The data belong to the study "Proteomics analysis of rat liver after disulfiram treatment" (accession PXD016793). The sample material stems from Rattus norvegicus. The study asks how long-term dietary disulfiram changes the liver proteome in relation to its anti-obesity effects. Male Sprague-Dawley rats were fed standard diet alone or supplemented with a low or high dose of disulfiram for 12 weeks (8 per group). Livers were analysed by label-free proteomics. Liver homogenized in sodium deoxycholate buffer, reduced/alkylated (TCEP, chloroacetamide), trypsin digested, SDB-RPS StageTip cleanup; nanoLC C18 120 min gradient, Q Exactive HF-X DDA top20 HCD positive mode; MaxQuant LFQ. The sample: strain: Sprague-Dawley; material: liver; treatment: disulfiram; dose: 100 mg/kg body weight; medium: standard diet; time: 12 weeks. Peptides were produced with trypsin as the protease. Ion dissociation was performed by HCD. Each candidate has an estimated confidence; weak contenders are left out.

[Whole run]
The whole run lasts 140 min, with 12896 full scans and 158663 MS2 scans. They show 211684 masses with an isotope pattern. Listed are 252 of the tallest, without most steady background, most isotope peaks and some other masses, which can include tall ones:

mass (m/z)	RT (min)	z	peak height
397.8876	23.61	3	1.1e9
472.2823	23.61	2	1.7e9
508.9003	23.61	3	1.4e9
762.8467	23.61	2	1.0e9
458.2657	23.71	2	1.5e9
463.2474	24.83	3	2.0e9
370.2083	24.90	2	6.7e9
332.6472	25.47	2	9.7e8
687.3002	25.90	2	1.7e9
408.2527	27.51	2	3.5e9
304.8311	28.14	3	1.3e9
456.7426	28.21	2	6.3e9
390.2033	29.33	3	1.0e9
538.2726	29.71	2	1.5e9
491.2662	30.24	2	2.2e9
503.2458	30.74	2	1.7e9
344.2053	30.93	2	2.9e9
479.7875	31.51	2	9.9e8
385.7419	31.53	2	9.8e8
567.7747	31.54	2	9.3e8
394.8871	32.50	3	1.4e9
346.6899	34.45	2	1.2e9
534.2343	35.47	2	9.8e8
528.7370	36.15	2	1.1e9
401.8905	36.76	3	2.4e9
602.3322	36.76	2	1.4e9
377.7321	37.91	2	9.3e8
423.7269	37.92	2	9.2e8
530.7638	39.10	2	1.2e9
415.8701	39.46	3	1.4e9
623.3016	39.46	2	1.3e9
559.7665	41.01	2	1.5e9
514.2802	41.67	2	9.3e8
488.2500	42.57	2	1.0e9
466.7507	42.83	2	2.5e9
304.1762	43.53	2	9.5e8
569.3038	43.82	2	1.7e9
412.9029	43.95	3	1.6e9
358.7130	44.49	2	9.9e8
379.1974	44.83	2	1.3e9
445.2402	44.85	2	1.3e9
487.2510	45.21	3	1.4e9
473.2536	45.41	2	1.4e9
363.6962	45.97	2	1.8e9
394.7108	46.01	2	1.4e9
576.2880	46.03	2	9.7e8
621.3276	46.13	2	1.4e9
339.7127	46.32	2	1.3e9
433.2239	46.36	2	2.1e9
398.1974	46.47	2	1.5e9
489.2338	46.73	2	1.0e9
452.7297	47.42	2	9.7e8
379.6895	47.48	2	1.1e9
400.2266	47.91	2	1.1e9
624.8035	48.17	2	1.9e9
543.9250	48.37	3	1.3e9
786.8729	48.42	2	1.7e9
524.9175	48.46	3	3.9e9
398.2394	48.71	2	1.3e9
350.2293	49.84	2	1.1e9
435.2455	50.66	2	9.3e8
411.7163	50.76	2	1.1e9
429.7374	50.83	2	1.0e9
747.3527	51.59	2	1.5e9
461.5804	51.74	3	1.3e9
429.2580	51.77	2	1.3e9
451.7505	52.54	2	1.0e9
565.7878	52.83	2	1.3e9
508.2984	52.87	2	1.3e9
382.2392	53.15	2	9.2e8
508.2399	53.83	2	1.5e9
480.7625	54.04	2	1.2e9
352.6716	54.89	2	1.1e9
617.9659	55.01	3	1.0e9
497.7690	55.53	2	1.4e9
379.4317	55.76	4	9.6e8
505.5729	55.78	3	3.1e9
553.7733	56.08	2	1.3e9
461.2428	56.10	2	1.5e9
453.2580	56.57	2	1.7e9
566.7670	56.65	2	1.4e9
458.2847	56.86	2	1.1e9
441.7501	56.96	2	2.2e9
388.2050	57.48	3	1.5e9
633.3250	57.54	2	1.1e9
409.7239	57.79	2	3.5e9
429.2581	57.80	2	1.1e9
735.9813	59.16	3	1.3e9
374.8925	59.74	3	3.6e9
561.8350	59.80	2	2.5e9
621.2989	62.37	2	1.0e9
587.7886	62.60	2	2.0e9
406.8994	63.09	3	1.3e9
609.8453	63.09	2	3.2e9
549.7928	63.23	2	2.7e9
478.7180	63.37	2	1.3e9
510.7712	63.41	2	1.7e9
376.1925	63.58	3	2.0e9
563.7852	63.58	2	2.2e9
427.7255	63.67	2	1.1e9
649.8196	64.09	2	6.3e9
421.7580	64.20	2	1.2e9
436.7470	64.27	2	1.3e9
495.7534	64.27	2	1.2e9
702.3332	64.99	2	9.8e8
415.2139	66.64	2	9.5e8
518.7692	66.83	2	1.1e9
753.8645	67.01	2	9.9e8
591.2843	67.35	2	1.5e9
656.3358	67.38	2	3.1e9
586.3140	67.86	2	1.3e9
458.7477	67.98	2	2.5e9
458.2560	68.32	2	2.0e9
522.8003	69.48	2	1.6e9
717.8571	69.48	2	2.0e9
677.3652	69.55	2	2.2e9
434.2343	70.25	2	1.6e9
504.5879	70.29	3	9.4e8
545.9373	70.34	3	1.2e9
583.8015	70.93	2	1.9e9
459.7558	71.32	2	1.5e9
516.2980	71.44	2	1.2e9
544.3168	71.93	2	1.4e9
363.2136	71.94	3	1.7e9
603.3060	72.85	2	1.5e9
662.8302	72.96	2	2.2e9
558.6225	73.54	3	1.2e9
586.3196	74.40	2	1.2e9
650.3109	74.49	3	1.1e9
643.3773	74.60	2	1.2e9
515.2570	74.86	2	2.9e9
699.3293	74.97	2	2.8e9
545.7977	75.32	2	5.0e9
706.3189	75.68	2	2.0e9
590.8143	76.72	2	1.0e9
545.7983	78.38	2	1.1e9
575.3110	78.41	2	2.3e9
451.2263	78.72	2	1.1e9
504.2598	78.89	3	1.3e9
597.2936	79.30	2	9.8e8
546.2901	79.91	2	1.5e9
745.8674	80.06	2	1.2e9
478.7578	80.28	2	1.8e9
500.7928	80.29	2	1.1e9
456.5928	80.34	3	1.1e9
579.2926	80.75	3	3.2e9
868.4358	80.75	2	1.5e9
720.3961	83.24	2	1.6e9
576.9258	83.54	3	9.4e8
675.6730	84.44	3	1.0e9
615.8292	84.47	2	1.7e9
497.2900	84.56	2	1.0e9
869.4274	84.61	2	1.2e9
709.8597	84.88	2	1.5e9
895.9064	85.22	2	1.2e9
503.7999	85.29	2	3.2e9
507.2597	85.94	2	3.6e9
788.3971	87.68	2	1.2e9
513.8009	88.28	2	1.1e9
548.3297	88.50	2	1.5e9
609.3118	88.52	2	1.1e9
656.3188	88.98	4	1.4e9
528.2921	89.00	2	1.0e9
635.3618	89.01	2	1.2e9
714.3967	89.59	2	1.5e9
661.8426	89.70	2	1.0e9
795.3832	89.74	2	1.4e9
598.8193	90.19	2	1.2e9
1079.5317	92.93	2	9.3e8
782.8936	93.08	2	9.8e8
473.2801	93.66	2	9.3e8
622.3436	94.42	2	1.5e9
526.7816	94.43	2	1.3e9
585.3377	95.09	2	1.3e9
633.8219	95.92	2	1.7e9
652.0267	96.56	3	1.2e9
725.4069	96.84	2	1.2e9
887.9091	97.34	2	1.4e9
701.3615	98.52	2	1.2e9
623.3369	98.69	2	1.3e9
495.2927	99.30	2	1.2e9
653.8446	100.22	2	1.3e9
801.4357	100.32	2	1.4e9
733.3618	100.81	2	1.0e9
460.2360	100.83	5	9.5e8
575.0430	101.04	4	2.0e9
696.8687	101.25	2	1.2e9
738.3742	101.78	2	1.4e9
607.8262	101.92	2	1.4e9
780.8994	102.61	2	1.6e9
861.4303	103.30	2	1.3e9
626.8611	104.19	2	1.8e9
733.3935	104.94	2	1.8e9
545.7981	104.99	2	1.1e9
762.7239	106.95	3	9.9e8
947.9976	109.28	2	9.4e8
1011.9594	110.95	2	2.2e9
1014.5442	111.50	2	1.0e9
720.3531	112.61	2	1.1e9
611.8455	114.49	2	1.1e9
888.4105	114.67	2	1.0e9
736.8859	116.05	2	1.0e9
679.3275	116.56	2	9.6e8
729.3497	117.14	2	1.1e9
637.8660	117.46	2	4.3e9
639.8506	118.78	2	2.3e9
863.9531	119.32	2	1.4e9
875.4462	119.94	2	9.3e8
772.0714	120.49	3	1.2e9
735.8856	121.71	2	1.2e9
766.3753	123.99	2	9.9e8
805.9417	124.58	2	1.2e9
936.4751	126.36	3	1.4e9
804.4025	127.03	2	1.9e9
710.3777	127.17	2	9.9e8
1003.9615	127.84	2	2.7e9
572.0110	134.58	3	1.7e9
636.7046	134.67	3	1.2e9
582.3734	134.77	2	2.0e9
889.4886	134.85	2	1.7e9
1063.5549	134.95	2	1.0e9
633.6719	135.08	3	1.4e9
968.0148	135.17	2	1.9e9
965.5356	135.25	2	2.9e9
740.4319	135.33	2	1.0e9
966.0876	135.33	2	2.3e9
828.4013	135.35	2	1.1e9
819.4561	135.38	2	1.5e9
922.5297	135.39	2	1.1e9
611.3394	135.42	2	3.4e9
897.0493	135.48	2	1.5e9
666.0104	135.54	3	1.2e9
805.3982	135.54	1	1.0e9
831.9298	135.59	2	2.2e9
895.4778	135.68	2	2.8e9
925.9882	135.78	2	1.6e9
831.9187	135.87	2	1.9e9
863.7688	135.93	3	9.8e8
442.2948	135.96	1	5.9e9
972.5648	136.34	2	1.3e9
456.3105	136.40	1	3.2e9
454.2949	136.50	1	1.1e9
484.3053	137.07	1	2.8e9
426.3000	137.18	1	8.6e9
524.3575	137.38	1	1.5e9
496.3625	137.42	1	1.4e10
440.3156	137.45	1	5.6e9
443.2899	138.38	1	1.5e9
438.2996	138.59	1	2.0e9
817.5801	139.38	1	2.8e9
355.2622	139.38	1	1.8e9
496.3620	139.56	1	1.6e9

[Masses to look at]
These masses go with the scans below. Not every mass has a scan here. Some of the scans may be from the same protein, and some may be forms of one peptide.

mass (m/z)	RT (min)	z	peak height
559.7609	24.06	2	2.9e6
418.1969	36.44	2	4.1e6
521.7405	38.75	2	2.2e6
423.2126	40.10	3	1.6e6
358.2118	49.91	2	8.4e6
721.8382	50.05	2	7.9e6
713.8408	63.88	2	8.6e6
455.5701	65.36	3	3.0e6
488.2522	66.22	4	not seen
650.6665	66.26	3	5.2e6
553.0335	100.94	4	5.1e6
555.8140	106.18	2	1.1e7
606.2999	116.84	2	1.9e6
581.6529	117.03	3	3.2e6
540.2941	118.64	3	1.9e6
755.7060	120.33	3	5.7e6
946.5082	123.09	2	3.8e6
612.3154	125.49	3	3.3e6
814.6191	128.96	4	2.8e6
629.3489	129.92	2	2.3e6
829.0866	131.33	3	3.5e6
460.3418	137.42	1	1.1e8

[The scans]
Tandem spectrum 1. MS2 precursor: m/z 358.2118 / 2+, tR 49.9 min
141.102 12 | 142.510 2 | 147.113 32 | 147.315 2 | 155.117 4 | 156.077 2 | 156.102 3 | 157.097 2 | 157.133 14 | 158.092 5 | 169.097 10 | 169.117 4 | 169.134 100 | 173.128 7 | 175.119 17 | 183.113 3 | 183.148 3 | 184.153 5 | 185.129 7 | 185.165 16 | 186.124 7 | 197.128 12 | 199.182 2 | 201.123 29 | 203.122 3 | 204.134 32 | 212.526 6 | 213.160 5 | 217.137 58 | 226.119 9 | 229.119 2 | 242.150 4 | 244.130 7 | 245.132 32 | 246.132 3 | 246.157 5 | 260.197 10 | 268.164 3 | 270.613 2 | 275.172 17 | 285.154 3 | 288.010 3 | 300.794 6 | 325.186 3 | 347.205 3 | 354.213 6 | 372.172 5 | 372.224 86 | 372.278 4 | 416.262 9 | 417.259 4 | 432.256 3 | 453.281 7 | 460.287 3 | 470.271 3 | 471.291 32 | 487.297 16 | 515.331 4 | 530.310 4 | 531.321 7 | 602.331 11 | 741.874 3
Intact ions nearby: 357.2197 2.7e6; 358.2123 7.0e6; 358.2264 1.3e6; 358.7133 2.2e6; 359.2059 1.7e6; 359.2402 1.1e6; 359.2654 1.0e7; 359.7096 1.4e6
Putative peptide: LMVPAGK (very high)
From: Dehydrogenase/reductase SDR family member 1 (Dhrs1, F7F1T8)
Fragment assignments: [(141.102, "int(PA-CO)"), (147.113, "y1"), (169.097, "int(PA)"), (169.134, "int(VP-CO)"), (186.124, "y2-H2O"), (197.128, "int(VP)"), (204.134, "y2"), (217.137, "a2"), (226.119, "int(PAG)"), (245.132, "b2"), (268.164, "int(VPA)"), (275.172, "y3"), (325.186, "int(VPAG)"), (354.213, "y4-H2O"), (372.224, "y4"), (471.291, "y5"), (602.331, "y6")]

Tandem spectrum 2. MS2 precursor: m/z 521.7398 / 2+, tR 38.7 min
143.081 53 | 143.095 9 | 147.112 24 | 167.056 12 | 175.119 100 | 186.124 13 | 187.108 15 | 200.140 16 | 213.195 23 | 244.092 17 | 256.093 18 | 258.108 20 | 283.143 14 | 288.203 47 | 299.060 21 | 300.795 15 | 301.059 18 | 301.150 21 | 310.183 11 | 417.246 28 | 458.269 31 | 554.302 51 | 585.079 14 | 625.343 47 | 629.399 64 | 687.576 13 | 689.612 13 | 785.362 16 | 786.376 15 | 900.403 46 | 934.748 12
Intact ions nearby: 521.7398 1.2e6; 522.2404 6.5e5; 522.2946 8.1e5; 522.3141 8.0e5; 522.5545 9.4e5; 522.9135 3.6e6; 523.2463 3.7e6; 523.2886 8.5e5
Putative peptide: AADC(cam)AHELR (very high)
From: Dehydrogenase/reductase SDR family member 1 (Dhrs1, F7F1T8)
Fragment assignments: [(143.081, "b2"), (175.119, "y1"), (258.108, "b3"), (288.203, "y2"), (417.246, "y3"), (554.302, "y4"), (625.343, "y5"), (785.362, "y6"), (900.403, "y7")]

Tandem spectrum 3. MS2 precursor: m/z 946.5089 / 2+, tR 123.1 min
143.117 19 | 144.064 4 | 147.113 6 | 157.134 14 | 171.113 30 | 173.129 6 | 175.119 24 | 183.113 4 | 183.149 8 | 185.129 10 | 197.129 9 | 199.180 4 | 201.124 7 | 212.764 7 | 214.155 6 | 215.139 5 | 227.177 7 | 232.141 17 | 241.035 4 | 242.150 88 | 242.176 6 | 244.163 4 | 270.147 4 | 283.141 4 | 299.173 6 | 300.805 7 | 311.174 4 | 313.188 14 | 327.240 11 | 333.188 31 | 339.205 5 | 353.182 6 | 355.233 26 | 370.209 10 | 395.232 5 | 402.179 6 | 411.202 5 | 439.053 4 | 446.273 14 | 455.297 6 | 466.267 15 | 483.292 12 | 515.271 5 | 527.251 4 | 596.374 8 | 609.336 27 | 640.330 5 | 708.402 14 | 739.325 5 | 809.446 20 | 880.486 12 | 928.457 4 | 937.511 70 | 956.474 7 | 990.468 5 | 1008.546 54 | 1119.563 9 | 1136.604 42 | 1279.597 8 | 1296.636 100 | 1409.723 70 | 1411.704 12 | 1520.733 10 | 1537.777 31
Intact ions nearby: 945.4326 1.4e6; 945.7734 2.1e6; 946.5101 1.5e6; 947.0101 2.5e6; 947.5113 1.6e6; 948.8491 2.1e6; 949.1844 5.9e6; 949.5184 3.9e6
Putative peptide: GIALQLC(cam)QAGATVYITGR (very high)
From: Dehydrogenase/reductase SDR family member 1 (Dhrs1, F7F1T8)
Fragment assignments: [(143.117, "a2"), (157.134, "int(IA-CO)"), (171.113, "b2"), (173.129, "int(TV-CO)"), (175.119, "y1"), (183.113, "int(TV-H2O)"), (185.129, "int(IA)"), (197.129, "int(IT-H2O)"), (201.124, "int(TV)"), (214.155, "a3"), (215.139, "int(IT)"), (232.141, "y2"), (242.150, "b3"), (313.188, "int(ALQ)"), (327.240, "a4"), (333.188, "y3"), (355.233, "b4"), (402.179, "int(QLC(cam))"), (446.273, "y4"), (455.297, "a5"), (466.267, "b5-NH3"), (483.292, "b5"), (596.374, "b6"), (609.336, "y5"), (708.402, "y6"), (809.446, "y7"), (880.486, "y8"), (937.511, "y9"), (1008.546, "y10"), (1136.604, "y11"), (1279.597, "y12-NH3"), (1296.636, "y12"), (1409.723, "y13"), (1537.777, "y14")]

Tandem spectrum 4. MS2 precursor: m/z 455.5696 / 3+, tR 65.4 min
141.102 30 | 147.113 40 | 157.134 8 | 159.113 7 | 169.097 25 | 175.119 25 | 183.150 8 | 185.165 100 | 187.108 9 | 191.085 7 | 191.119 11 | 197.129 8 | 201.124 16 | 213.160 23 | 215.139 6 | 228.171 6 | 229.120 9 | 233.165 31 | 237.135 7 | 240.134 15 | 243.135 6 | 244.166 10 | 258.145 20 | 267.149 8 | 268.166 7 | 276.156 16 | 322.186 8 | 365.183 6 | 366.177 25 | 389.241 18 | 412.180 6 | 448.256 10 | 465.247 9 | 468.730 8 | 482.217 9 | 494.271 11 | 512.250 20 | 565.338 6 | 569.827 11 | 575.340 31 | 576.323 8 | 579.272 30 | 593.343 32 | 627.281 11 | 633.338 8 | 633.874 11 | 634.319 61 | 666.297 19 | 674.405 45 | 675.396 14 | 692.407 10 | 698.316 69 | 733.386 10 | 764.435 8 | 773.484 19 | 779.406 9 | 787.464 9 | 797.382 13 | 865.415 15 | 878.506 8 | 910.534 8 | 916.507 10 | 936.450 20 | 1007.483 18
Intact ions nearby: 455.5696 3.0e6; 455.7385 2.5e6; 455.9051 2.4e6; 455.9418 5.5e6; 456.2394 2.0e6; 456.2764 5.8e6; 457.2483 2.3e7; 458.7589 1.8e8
Putative peptide: FLPAAGDENFKR (high)
From: Nucleolar protein 1 (Nop2, D4ACW1)
Fragment assignments: [(175.119, "y1"), (233.165, "a2"), (468.730, "y8^2"), (865.415, "y7"), (936.450, "y8"), (1007.483, "y9")]
Probably co-isolated: VKVEHVVSVLEK (3+), giving y1 147.113, b2 228.171, y2 276.156, y3 389.241, y5 575.340, b5 593.343, y6 674.405, b6 692.407, b8 878.506, y8 910.534

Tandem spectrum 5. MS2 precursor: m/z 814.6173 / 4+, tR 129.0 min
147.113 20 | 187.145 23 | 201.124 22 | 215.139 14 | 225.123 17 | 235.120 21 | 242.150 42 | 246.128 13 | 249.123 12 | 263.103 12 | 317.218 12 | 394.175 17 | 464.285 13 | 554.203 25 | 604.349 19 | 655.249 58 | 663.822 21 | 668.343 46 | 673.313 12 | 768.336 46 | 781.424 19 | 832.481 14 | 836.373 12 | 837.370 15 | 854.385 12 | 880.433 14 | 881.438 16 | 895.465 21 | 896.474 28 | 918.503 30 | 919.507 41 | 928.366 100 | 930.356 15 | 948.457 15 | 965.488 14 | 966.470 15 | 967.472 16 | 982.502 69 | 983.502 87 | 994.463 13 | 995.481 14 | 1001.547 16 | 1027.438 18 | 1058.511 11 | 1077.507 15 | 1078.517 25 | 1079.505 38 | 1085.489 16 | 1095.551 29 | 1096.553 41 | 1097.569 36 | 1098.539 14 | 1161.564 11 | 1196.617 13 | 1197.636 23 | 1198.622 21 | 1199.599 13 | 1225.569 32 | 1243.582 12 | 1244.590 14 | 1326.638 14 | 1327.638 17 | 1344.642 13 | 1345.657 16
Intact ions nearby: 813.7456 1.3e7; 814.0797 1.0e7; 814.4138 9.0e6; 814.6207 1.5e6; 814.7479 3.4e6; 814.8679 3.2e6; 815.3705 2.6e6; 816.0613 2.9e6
Putative peptide: VDTEDIEKKPESFFTEFDAVC(cam)LTC(cam)C(cam)SK (high)
From: SUMO-activating enzyme subunit 1 (Sae1, Q6AXQ0)
Fragment assignments: [(147.113, "y1"), (394.175, "y3"), (554.203, "y4"), (655.249, "y5"), (673.313, "b6"), (768.336, "y6"), (928.366, "y7"), (948.457, "b16^2"), (1027.438, "y8"), (1079.505, "b18^2")]
Probably co-isolated: LQPHEFQGGTFTISNLGM(ox)FGIK (3+), giving b2 242.150, y3 317.218, y4 464.285, y6 668.343, y7 781.424, b7 880.433, y8 895.465, y9 982.502

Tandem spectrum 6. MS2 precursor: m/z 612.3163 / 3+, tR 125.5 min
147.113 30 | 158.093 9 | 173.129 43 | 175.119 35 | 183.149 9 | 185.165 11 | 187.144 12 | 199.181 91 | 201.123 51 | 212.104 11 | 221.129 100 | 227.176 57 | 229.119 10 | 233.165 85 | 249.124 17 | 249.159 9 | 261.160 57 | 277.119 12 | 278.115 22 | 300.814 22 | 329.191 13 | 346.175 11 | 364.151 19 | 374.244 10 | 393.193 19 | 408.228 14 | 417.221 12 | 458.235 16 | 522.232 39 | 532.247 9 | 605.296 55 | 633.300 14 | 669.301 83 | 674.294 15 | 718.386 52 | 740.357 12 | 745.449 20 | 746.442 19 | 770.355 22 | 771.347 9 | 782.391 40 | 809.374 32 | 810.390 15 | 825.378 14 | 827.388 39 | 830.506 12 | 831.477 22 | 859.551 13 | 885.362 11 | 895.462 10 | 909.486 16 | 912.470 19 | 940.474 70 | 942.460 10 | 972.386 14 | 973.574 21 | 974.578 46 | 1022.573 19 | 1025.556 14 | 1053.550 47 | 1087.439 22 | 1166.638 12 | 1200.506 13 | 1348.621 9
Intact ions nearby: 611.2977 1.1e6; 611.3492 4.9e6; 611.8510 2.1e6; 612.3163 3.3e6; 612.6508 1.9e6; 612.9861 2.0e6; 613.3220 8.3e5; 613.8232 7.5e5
Putative peptide: DRPIEESLLLFEAM(ox)R (very high)
From: Glutamine--tRNA ligase (Qars1, Q66H61)
Fragment assignments: [(158.093, "y1-NH3"), (175.119, "y1"), (329.191, "y3-CH4SO"), (393.193, "y3"), (458.235, "y4-CH4SO"), (522.232, "y4"), (669.301, "y5"), (718.386, "y6-CH4SO"), (740.357, "b6"), (782.391, "y6"), (809.374, "b7-H2O"), (827.388, "b7"), (831.477, "y7-CH4SO"), (895.462, "y7"), (940.474, "b8"), (1025.556, "a9"), (1053.550, "b9"), (1166.638, "b10")]
Probably co-isolated: ILFIFIDSDHTDNQR (3+), giving b2 227.176, b3 374.244, y3 417.221, y4 532.247, y6 770.355, y9 1087.439

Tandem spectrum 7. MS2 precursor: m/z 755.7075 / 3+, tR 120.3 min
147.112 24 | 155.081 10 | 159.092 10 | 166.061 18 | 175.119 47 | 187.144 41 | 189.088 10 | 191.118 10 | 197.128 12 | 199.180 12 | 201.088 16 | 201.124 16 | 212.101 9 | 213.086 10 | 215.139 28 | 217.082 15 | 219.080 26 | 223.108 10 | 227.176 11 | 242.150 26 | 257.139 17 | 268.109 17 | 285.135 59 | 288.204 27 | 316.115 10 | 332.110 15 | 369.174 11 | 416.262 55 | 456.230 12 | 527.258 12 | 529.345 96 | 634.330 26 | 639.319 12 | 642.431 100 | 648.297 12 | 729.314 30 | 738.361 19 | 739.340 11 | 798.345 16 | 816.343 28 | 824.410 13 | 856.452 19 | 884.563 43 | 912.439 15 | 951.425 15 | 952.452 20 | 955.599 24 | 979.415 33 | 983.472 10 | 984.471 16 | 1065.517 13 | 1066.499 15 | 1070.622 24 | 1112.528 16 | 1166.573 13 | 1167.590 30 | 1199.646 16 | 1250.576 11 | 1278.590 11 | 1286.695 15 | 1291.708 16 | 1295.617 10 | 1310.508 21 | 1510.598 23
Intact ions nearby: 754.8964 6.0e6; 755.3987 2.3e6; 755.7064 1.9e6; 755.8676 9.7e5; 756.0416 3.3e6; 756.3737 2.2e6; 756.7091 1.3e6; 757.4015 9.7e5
Putative peptide: GRDPTSDSYSEDAELLLQIR (very high)
From: SUMO-activating enzyme subunit 1 (Sae1, Q6AXQ0)
Fragment assignments: [(175.119, "y1"), (189.088, "int(TS)"), (199.180, "int(LL-CO)"), (201.088, "int(AE)"), (213.086, "int(DP)"), (217.082, "int(SE)"), (227.176, "int(LL)"), (242.150, "int(LQ)"), (288.204, "y2"), (316.115, "int(EDA)"), (332.110, "int(SED)"), (416.262, "y3"), (527.258, "b5"), (529.345, "y4"), (642.431, "y5"), (729.314, "b7"), (798.345, "b8-H2O"), (816.343, "b8"), (884.563, "y7"), (955.599, "y8"), (979.415, "b9"), (1070.622, "y9"), (1286.695, "y11"), (1310.508, "b12"), (1510.598, "b14")]

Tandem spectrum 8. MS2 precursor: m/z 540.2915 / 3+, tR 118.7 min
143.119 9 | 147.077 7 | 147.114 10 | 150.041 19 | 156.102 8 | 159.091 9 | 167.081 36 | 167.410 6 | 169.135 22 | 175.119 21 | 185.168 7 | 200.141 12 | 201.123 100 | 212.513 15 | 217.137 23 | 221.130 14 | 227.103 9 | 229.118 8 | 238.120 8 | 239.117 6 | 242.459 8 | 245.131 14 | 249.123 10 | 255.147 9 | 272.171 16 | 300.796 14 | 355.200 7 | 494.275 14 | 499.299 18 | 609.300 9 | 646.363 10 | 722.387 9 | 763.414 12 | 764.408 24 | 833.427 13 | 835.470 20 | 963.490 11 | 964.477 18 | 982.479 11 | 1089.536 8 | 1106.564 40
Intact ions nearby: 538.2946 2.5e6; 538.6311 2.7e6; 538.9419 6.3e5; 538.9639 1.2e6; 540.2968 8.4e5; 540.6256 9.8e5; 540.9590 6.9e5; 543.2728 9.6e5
Putative peptide: DIGVKPEFSFNIPR (high)
From: Ankyrin repeat domain 27 (Ankrd27, A0A8I5ZNY3)
Fragment assignments: [(175.119, "y1"), (201.123, "a2"), (229.118, "b2"), (255.147, "y2-NH3"), (272.171, "y2"), (355.200, "int(KPE)"), (499.299, "y4"), (609.300, "b11-NH3^2"), (646.363, "y5"), (1089.536, "y9-NH3"), (1106.564, "y9")]

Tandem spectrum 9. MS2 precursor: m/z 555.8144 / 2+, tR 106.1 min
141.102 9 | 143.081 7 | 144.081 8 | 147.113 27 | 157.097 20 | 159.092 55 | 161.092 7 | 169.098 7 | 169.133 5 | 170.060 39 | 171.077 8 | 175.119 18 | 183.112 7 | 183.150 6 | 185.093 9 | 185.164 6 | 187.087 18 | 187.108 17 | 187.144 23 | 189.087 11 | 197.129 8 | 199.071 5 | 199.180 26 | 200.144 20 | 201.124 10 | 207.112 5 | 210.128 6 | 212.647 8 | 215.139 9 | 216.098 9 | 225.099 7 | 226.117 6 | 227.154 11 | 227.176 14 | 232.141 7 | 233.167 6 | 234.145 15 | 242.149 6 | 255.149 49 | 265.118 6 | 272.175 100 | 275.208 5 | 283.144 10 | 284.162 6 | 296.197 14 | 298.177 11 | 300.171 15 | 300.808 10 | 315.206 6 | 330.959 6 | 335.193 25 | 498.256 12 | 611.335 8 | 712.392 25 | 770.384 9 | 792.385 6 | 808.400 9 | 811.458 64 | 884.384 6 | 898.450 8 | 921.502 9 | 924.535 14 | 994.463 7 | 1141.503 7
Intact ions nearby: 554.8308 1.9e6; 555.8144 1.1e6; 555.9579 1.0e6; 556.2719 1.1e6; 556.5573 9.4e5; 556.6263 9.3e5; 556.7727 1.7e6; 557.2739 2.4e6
Putative peptide: WIVTLYTSK (very high)
From: Dehydrogenase/reductase SDR family member 1 (Dhrs1, F7F1T8)
Fragment assignments: [(147.113, "y1"), (159.092, "immonium W"), (234.145, "y2"), (272.175, "a2"), (300.171, "b2"), (335.193, "y3"), (498.256, "y4"), (611.335, "y5"), (712.392, "y6"), (811.458, "y7"), (924.535, "y8")]

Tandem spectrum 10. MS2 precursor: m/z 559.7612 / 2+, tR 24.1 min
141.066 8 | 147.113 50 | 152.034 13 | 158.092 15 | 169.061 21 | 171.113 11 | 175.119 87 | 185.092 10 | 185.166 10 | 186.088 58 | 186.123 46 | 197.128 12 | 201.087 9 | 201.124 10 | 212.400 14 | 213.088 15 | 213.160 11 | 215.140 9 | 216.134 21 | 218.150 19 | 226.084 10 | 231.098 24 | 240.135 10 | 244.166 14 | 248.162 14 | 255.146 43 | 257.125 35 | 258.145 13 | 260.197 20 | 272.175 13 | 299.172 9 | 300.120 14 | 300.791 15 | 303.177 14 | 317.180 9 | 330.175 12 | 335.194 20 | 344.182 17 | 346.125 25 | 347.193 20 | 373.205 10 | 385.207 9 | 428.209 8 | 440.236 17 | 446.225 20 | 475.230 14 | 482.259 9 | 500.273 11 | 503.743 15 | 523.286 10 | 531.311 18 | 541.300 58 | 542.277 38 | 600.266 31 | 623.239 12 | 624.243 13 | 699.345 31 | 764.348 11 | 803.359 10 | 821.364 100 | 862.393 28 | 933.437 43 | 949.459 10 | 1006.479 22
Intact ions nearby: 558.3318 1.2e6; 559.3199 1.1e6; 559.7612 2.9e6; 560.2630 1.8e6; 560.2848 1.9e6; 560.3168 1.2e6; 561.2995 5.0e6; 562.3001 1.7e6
Putative peptide: GQAYVC(cam)HQR (very high)
From: Glutamine--tRNA ligase (Qars1, Q66H61)
Fragment assignments: [(158.092, "a2"), (169.061, "b2-NH3"), (175.119, "y1"), (186.088, "b2"), (257.125, "b3"), (303.177, "y2"), (440.236, "y3"), (600.266, "y4"), (699.345, "y5"), (862.393, "y6"), (933.437, "y7")]

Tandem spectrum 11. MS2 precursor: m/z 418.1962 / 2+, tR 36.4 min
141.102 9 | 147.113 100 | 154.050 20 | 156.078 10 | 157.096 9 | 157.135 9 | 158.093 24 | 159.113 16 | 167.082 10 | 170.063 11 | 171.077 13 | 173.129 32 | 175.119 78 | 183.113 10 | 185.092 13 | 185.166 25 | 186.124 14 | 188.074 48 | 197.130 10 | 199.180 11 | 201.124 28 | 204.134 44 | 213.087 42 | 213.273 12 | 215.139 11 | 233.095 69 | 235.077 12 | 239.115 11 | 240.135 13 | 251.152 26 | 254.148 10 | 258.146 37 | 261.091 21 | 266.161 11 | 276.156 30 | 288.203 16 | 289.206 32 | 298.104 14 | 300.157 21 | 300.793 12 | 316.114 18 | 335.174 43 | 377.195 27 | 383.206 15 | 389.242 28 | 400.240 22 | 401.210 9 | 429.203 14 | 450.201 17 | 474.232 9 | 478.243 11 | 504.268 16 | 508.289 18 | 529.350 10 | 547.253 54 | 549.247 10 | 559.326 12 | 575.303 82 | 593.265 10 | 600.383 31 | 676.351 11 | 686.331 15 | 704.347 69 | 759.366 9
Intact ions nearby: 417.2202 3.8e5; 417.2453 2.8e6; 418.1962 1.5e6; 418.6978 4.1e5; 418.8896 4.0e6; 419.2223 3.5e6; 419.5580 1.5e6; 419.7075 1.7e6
Putative peptide: MEADLEK (very high)
From: Glutamine--tRNA ligase (Qars1, Q66H61)
Fragment assignments: [(147.113, "y1"), (233.095, "a2"), (258.146, "y2-H2O"), (261.091, "b2"), (276.156, "y2"), (298.104, "int(EAD-H2O)"), (300.157, "int(ADL)"), (316.114, "int(EAD)"), (389.242, "y3"), (504.268, "y4"), (575.303, "y5"), (686.331, "y6-H2O"), (704.347, "y6")]
Probably co-isolated: KEIHTVPDMGK (3+), giving y2 204.134, y3 335.174, y4 450.201, b4 508.289, y5 547.253

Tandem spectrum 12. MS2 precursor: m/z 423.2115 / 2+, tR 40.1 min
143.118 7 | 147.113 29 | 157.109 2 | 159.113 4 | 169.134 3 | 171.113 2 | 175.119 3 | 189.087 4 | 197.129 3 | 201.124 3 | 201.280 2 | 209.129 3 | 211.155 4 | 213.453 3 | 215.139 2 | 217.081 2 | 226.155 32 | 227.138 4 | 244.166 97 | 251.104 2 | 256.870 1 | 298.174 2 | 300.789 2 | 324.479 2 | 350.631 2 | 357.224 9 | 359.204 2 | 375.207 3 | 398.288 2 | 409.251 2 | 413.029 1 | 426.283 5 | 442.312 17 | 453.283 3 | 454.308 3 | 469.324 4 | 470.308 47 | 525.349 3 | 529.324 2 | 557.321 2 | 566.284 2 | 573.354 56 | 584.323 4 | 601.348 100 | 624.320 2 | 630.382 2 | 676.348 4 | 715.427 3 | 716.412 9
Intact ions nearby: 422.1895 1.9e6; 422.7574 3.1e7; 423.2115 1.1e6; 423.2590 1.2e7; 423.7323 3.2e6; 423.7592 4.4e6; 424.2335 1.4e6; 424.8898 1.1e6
Putative peptide: not identified

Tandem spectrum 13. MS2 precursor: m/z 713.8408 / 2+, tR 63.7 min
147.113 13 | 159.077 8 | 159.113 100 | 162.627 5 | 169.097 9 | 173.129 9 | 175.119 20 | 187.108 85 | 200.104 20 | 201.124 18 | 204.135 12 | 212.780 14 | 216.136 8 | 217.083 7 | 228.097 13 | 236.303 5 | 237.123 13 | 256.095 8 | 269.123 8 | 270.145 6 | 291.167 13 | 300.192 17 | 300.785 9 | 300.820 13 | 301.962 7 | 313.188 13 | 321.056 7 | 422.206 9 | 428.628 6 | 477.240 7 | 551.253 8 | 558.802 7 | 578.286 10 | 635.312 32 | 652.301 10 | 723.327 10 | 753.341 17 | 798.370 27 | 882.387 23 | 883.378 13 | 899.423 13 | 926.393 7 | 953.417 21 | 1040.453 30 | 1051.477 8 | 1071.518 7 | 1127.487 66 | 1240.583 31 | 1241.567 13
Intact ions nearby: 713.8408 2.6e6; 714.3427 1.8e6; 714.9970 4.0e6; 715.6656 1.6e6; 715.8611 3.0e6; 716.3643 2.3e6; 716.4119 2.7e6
Putative peptide: SVLSSAETTEMSGK (very high)
From: Dehydrogenase/reductase SDR family member 1 (Dhrs1, F7F1T8)
Fragment assignments: [(147.113, "y1"), (159.077, "int(SA)"), (159.113, "a2"), (169.097, "b2-H2O"), (173.129, "int(LS-CO)"), (187.108, "b2"), (201.124, "int(LS)"), (204.135, "y2"), (291.167, "y3"), (300.192, "b3"), (422.206, "y4"), (551.253, "y5"), (652.301, "y6"), (753.341, "y7"), (882.387, "y8"), (953.417, "y9"), (1040.453, "y10"), (1127.487, "y11"), (1240.583, "y12")]

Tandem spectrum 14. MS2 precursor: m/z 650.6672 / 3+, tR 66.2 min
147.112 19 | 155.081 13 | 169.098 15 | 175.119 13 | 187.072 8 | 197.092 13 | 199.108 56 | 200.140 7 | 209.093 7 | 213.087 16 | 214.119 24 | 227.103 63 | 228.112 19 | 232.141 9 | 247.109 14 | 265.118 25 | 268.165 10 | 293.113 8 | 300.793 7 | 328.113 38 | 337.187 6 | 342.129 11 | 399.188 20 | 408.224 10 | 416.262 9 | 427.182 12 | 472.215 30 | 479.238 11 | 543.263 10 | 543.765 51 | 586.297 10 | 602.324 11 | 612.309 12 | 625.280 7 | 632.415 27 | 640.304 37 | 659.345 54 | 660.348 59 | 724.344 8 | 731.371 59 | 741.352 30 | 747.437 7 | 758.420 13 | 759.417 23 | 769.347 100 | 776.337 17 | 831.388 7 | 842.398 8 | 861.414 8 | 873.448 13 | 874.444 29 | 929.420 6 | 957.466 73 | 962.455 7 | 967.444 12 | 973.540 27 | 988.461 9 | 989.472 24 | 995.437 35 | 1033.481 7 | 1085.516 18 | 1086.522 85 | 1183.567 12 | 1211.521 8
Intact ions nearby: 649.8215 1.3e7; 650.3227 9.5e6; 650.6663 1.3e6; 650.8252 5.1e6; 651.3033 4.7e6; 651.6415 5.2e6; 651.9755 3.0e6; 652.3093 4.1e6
Putative peptide: EYVAKEEQPEDPLFKK (high)
From: Dehydrogenase/reductase SDR family member 1 (Dhrs1, F7F1T8)
Fragment assignments: [(147.112, "y1"), (265.118, "a2"), (293.113, "b2"), (632.415, "y5"), (747.437, "y6"), (831.388, "b7-H2O"), (973.540, "y8")]
Probably co-isolated: VNPDDVGGEALGR (2+), giving y1 175.119, b2 214.119, y2 232.141, y4 416.262, y6 602.324, y7 659.345, y8 758.420, y9 873.448, y11 1085.516

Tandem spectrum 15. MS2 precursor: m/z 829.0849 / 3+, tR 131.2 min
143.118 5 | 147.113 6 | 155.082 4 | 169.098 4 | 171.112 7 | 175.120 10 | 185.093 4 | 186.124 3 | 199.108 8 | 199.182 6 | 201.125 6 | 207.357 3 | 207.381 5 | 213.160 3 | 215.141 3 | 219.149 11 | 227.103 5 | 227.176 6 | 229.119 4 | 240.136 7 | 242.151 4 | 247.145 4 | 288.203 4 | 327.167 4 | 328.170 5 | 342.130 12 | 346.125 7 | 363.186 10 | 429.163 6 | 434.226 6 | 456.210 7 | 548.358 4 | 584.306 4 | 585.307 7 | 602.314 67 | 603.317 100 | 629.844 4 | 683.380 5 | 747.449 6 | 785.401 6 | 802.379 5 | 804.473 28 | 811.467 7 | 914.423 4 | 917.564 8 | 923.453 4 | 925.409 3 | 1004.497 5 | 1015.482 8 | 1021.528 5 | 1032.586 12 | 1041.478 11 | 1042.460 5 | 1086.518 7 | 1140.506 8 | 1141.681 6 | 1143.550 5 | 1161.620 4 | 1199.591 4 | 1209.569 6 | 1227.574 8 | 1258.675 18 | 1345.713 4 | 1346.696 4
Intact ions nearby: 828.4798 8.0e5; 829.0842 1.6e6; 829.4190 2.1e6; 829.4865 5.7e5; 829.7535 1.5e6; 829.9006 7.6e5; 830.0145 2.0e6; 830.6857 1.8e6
Putative peptide: GLTM(ox)LDHEQVSPEDLGAQFLIR (very high)
From: SUMO-activating enzyme subunit 1 (Sae1, Q6AXQ0)
Fragment assignments: [(143.118, "a2"), (171.112, "b2"), (175.120, "y1"), (242.151, "int(LGA)"), (288.203, "y2"), (342.130, "int(PED)"), (429.163, "int(SPED)"), (548.358, "y4"), (629.844, "y11^2"), (747.449, "y6"), (804.473, "y7"), (917.564, "y8"), (1032.586, "y9"), (1041.478, "b9"), (1161.620, "y10"), (1209.569, "b11-H2O"), (1227.574, "b11"), (1258.675, "y11"), (1345.713, "y12")]

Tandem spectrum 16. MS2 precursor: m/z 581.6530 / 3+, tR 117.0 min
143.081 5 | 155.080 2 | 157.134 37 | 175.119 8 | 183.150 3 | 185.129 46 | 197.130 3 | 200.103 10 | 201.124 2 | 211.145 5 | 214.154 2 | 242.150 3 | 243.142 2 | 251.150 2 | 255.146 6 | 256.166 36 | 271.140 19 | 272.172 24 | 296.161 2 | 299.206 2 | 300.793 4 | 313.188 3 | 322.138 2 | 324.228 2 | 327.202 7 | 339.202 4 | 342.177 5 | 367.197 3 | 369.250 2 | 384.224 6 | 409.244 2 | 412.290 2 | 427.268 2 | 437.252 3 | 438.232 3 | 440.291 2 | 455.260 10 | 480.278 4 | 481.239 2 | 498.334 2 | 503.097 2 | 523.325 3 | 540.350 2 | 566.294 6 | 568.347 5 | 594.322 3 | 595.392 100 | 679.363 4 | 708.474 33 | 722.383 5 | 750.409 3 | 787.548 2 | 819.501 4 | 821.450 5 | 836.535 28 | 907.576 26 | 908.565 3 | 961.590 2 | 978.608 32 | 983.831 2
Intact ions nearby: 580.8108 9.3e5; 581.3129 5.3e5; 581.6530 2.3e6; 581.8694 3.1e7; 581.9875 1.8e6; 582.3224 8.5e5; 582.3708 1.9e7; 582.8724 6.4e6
Putative peptide: IHTELQLSAALEYVR (high)
From: Glutamine--tRNA ligase (Qars1, Q66H61)
Fragment assignments: [(175.119, "y1"), (251.150, "b2"), (367.197, "y6-NH3^2"), (437.252, "y3"), (481.239, "b4"), (566.294, "y4"), (594.322, "b5"), (722.383, "b6"), (750.409, "y6"), (821.450, "y7")]
Probably co-isolated: ALAAQLPLIPR (2+), giving b2 185.129, b3 256.166, y2 272.172, b4 327.202, b5 455.260, b6 568.347, y5 595.392, y6 708.474, y7 836.535, y8 907.576, y9 978.608

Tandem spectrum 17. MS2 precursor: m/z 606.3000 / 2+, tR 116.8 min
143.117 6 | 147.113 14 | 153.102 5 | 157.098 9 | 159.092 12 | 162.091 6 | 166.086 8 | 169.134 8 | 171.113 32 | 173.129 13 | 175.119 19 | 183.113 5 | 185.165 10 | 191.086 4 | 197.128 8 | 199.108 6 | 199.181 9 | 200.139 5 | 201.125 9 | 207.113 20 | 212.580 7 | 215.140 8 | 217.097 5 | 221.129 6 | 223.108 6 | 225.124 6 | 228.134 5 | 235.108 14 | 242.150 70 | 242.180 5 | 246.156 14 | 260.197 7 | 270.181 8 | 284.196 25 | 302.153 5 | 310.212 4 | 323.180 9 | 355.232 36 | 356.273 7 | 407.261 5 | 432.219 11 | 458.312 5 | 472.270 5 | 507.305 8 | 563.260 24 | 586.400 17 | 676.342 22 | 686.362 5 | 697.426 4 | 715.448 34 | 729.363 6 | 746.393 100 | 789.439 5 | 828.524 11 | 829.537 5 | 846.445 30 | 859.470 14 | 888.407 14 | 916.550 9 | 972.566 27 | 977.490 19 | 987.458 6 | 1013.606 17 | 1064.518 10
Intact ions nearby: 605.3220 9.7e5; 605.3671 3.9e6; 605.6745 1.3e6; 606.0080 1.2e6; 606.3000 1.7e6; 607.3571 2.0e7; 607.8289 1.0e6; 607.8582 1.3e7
Putative peptide: FSMGLLMGEAR (very high)
From: Glutamine--tRNA ligase (Qars1, Q66H61)
Fragment assignments: [(175.119, "y1"), (207.113, "a2"), (217.097, "b2-H2O"), (235.108, "b2"), (246.156, "y2"), (284.196, "int(GLL)"), (302.153, "int(MGL)"), (432.219, "y4"), (563.260, "y5"), (676.342, "y6"), (789.439, "y7"), (846.445, "y8"), (977.490, "y9"), (1064.518, "y10")]

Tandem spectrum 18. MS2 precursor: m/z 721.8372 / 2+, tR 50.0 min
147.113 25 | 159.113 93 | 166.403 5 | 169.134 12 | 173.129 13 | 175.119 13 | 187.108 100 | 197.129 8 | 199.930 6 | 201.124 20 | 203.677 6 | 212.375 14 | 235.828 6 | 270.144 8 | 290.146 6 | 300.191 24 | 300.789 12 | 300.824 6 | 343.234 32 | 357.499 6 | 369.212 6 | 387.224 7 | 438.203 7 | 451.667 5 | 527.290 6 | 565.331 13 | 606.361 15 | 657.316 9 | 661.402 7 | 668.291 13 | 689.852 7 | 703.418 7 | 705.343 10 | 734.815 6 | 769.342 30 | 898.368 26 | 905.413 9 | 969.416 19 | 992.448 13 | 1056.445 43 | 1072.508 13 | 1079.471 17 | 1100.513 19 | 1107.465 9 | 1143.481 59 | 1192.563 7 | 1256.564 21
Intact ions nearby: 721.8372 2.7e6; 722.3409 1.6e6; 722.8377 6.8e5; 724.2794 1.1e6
Relative to scan 13, this peptide measures about 15.99 Da heavier. The peaks in common include that scan's b2, b3 and y1. Shifted by that mass: that scan's y4 to 438.203, y6 to 668.291, y7 to 769.342, y8 to 898.368, y9 to 969.416.
Putative peptide: SVLSSAETTEM(ox)SGK (very high)
From: Dehydrogenase/reductase SDR family member 1 (Dhrs1, F7F1T8)
Fragment assignments: [(147.113, "y1"), (159.113, "a2"), (173.129, "int(LS-CO)"), (187.108, "b2"), (201.124, "int(LS)"), (300.191, "b3"), (369.212, "b4-H2O"), (387.224, "b4"), (438.203, "y4"), (527.290, "b6-H2O"), (668.291, "y6"), (705.343, "y7-CH4SO"), (769.342, "y7"), (898.368, "y8"), (969.416, "y9"), (992.448, "y10-CH4SO"), (1056.445, "y10"), (1143.481, "y11"), (1192.563, "y12-CH4SO"), (1256.564, "y12")]

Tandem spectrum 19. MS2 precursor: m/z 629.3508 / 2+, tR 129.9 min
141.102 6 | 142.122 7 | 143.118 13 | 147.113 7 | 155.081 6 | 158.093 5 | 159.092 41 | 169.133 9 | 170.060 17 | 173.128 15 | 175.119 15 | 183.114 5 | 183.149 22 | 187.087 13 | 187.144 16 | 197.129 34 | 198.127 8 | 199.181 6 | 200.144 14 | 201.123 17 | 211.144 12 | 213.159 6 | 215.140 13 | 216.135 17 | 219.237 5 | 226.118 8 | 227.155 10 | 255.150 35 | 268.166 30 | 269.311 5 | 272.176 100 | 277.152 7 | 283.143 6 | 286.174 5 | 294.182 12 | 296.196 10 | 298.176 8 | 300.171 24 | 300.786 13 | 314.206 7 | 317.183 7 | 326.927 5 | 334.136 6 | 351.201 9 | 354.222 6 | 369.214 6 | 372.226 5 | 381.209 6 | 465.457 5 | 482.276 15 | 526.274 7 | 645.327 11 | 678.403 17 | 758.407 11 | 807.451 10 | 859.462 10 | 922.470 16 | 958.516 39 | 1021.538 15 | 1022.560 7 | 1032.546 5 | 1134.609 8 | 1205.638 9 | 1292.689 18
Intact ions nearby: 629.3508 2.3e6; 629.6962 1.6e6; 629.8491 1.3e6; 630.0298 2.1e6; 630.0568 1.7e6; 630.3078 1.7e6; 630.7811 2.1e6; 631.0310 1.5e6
Relative to scan 9, this peptide measures about 147.07 Da heavier. Shared peaks include that scan's b2. Shifted by that mass: that scan's y1 to 294.182 (y2 here), y2 to 381.209 (y3 here), y4 to 645.327 (y5 here), y5 to 758.407 (y6 here), y6 to 859.462 (y7 here).
Putative peptide: WIVTLYTSKF (very high)
From: Dehydrogenase/reductase SDR family member 1 (Dhrs1, F7F1T8)
Fragment assignments: [(159.092, "immonium W"), (272.176, "a2"), (277.152, "y2-NH3"), (294.182, "y2"), (296.196, "int(IVT-H2O)"), (300.171, "b2"), (314.206, "int(IVT)"), (317.183, "int(TSK)"), (381.209, "y3"), (482.276, "b4-H2O"), (645.327, "y5"), (758.407, "y6"), (859.462, "y7"), (958.516, "y8")]

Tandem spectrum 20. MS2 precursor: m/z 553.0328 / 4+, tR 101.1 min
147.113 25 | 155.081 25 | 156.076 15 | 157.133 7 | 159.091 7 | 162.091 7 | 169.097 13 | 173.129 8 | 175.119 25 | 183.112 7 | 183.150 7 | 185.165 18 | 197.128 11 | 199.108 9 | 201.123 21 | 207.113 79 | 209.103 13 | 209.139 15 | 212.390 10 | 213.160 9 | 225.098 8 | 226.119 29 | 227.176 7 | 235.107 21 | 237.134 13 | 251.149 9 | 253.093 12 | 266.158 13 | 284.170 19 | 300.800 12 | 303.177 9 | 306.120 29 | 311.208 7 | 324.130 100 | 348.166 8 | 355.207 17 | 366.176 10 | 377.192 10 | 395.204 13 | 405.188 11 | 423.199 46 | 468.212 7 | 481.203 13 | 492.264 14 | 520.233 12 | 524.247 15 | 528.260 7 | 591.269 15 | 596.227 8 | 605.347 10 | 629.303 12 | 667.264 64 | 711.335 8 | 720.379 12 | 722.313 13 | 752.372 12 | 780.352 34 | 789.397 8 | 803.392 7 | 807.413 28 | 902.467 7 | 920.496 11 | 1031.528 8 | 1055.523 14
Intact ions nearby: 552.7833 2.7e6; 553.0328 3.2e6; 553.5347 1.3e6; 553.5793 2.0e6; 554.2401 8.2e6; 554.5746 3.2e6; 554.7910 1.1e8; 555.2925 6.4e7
Putative peptide: unassigned

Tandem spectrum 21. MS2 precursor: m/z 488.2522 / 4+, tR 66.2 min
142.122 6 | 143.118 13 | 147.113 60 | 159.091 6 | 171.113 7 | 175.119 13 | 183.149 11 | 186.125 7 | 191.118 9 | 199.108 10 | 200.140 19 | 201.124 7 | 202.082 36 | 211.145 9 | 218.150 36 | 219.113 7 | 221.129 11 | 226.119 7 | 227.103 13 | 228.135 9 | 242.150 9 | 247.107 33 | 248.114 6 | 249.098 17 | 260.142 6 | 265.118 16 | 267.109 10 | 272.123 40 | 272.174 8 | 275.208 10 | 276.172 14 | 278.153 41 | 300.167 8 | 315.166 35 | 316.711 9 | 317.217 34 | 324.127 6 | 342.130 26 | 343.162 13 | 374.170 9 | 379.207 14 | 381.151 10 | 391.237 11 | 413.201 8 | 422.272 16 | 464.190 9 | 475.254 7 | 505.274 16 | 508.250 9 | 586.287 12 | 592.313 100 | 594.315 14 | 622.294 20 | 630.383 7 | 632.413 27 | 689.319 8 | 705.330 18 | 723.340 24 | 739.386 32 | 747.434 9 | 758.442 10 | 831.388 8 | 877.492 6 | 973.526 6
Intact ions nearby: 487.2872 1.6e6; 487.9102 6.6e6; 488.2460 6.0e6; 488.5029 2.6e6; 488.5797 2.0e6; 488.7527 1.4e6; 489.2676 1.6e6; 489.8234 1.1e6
The same neutral mass as scan 14, at another charge and at about the same time. The peaks in common include scan 14's y1, y5, y6 and y8.
Putative peptide: EYVAKEEQPEDPLFKK (high)
From: Dehydrogenase/reductase SDR family member 1 (Dhrs1, F7F1T8)
Fragment assignments: [(147.113, "y1"), (265.118, "a2"), (275.208, "y2"), (316.711, "y5^2"), (374.170, "b3-H2O"), (422.272, "y3"), (632.413, "y5"), (747.434, "y6"), (831.388, "b7-H2O"), (973.526, "y8")]
Probably co-isolated: LQHENTFSNIMK (3+), giving b2 242.150, y2 278.153, b3 379.207, y3 391.237, b4 508.250, y5 592.313, b5 622.294, b6 723.340, y6 739.386

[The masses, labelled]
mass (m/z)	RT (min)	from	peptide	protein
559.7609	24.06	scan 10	GQAYVC(cam)HQR	Qars1
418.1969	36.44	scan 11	MEADLEK	Qars1
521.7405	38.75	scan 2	AADC(cam)AHELR	Dhrs1
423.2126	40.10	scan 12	unknown	-
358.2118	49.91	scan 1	LMVPAGK	Dhrs1
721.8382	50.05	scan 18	SVLSSAETTEM(ox)SGK	Dhrs1
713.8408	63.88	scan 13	SVLSSAETTEMSGK	Dhrs1
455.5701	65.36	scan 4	FLPAAGDENFKR	Nop2
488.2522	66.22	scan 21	EYVAKEEQPEDPLFKK	Dhrs1
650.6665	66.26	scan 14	EYVAKEEQPEDPLFKK	Dhrs1
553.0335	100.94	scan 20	unknown	-
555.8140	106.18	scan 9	WIVTLYTSK	Dhrs1
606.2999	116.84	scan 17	FSMGLLMGEAR	Qars1
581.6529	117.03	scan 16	IHTELQLSAALEYVR	Qars1
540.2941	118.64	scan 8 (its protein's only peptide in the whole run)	DIGVKPEFSFNIPR	Ankrd27 (rests on one peptide)
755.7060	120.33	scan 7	GRDPTSDSYSEDAELLLQIR	Sae1
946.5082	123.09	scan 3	GIALQLC(cam)QAGATVYITGR	Dhrs1
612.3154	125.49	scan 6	DRPIEESLLLFEAM(ox)R	Qars1
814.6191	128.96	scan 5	VDTEDIEKKPESFFTEFDAVC(cam)LTC(cam)C(cam)SK	Sae1
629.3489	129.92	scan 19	WIVTLYTSKF	Dhrs1
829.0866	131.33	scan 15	GLTM(ox)LDHEQVSPEDLGAQFLIR	Sae1
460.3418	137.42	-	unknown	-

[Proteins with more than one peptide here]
- Scans 1, 2, 3, 9, 13, 14, 18, 19 and 21: 7 peptides of Dehydrogenase/reductase SDR family member 1 (Dhrs1, F7F1T8). These scans cover residues 22-39, 137-143, 174-182, 203-218, 221-234 and 304-313 of its 313 residues.
- Scans 5, 7 and 15: 3 peptides of SUMO-activating enzyme subunit 1 (Sae1, Q6AXQ0). These scans cover residues 65-86, 113-139 and 257-276 of its 349 residues.
- Scans 6, 10, 11, 16 and 17: 5 peptides of Glutamine--tRNA ligase (Qars1, Q66H61). These scans cover residues 81-95, 144-154, 181-187, 353-361 and 377-391 of its 775 residues.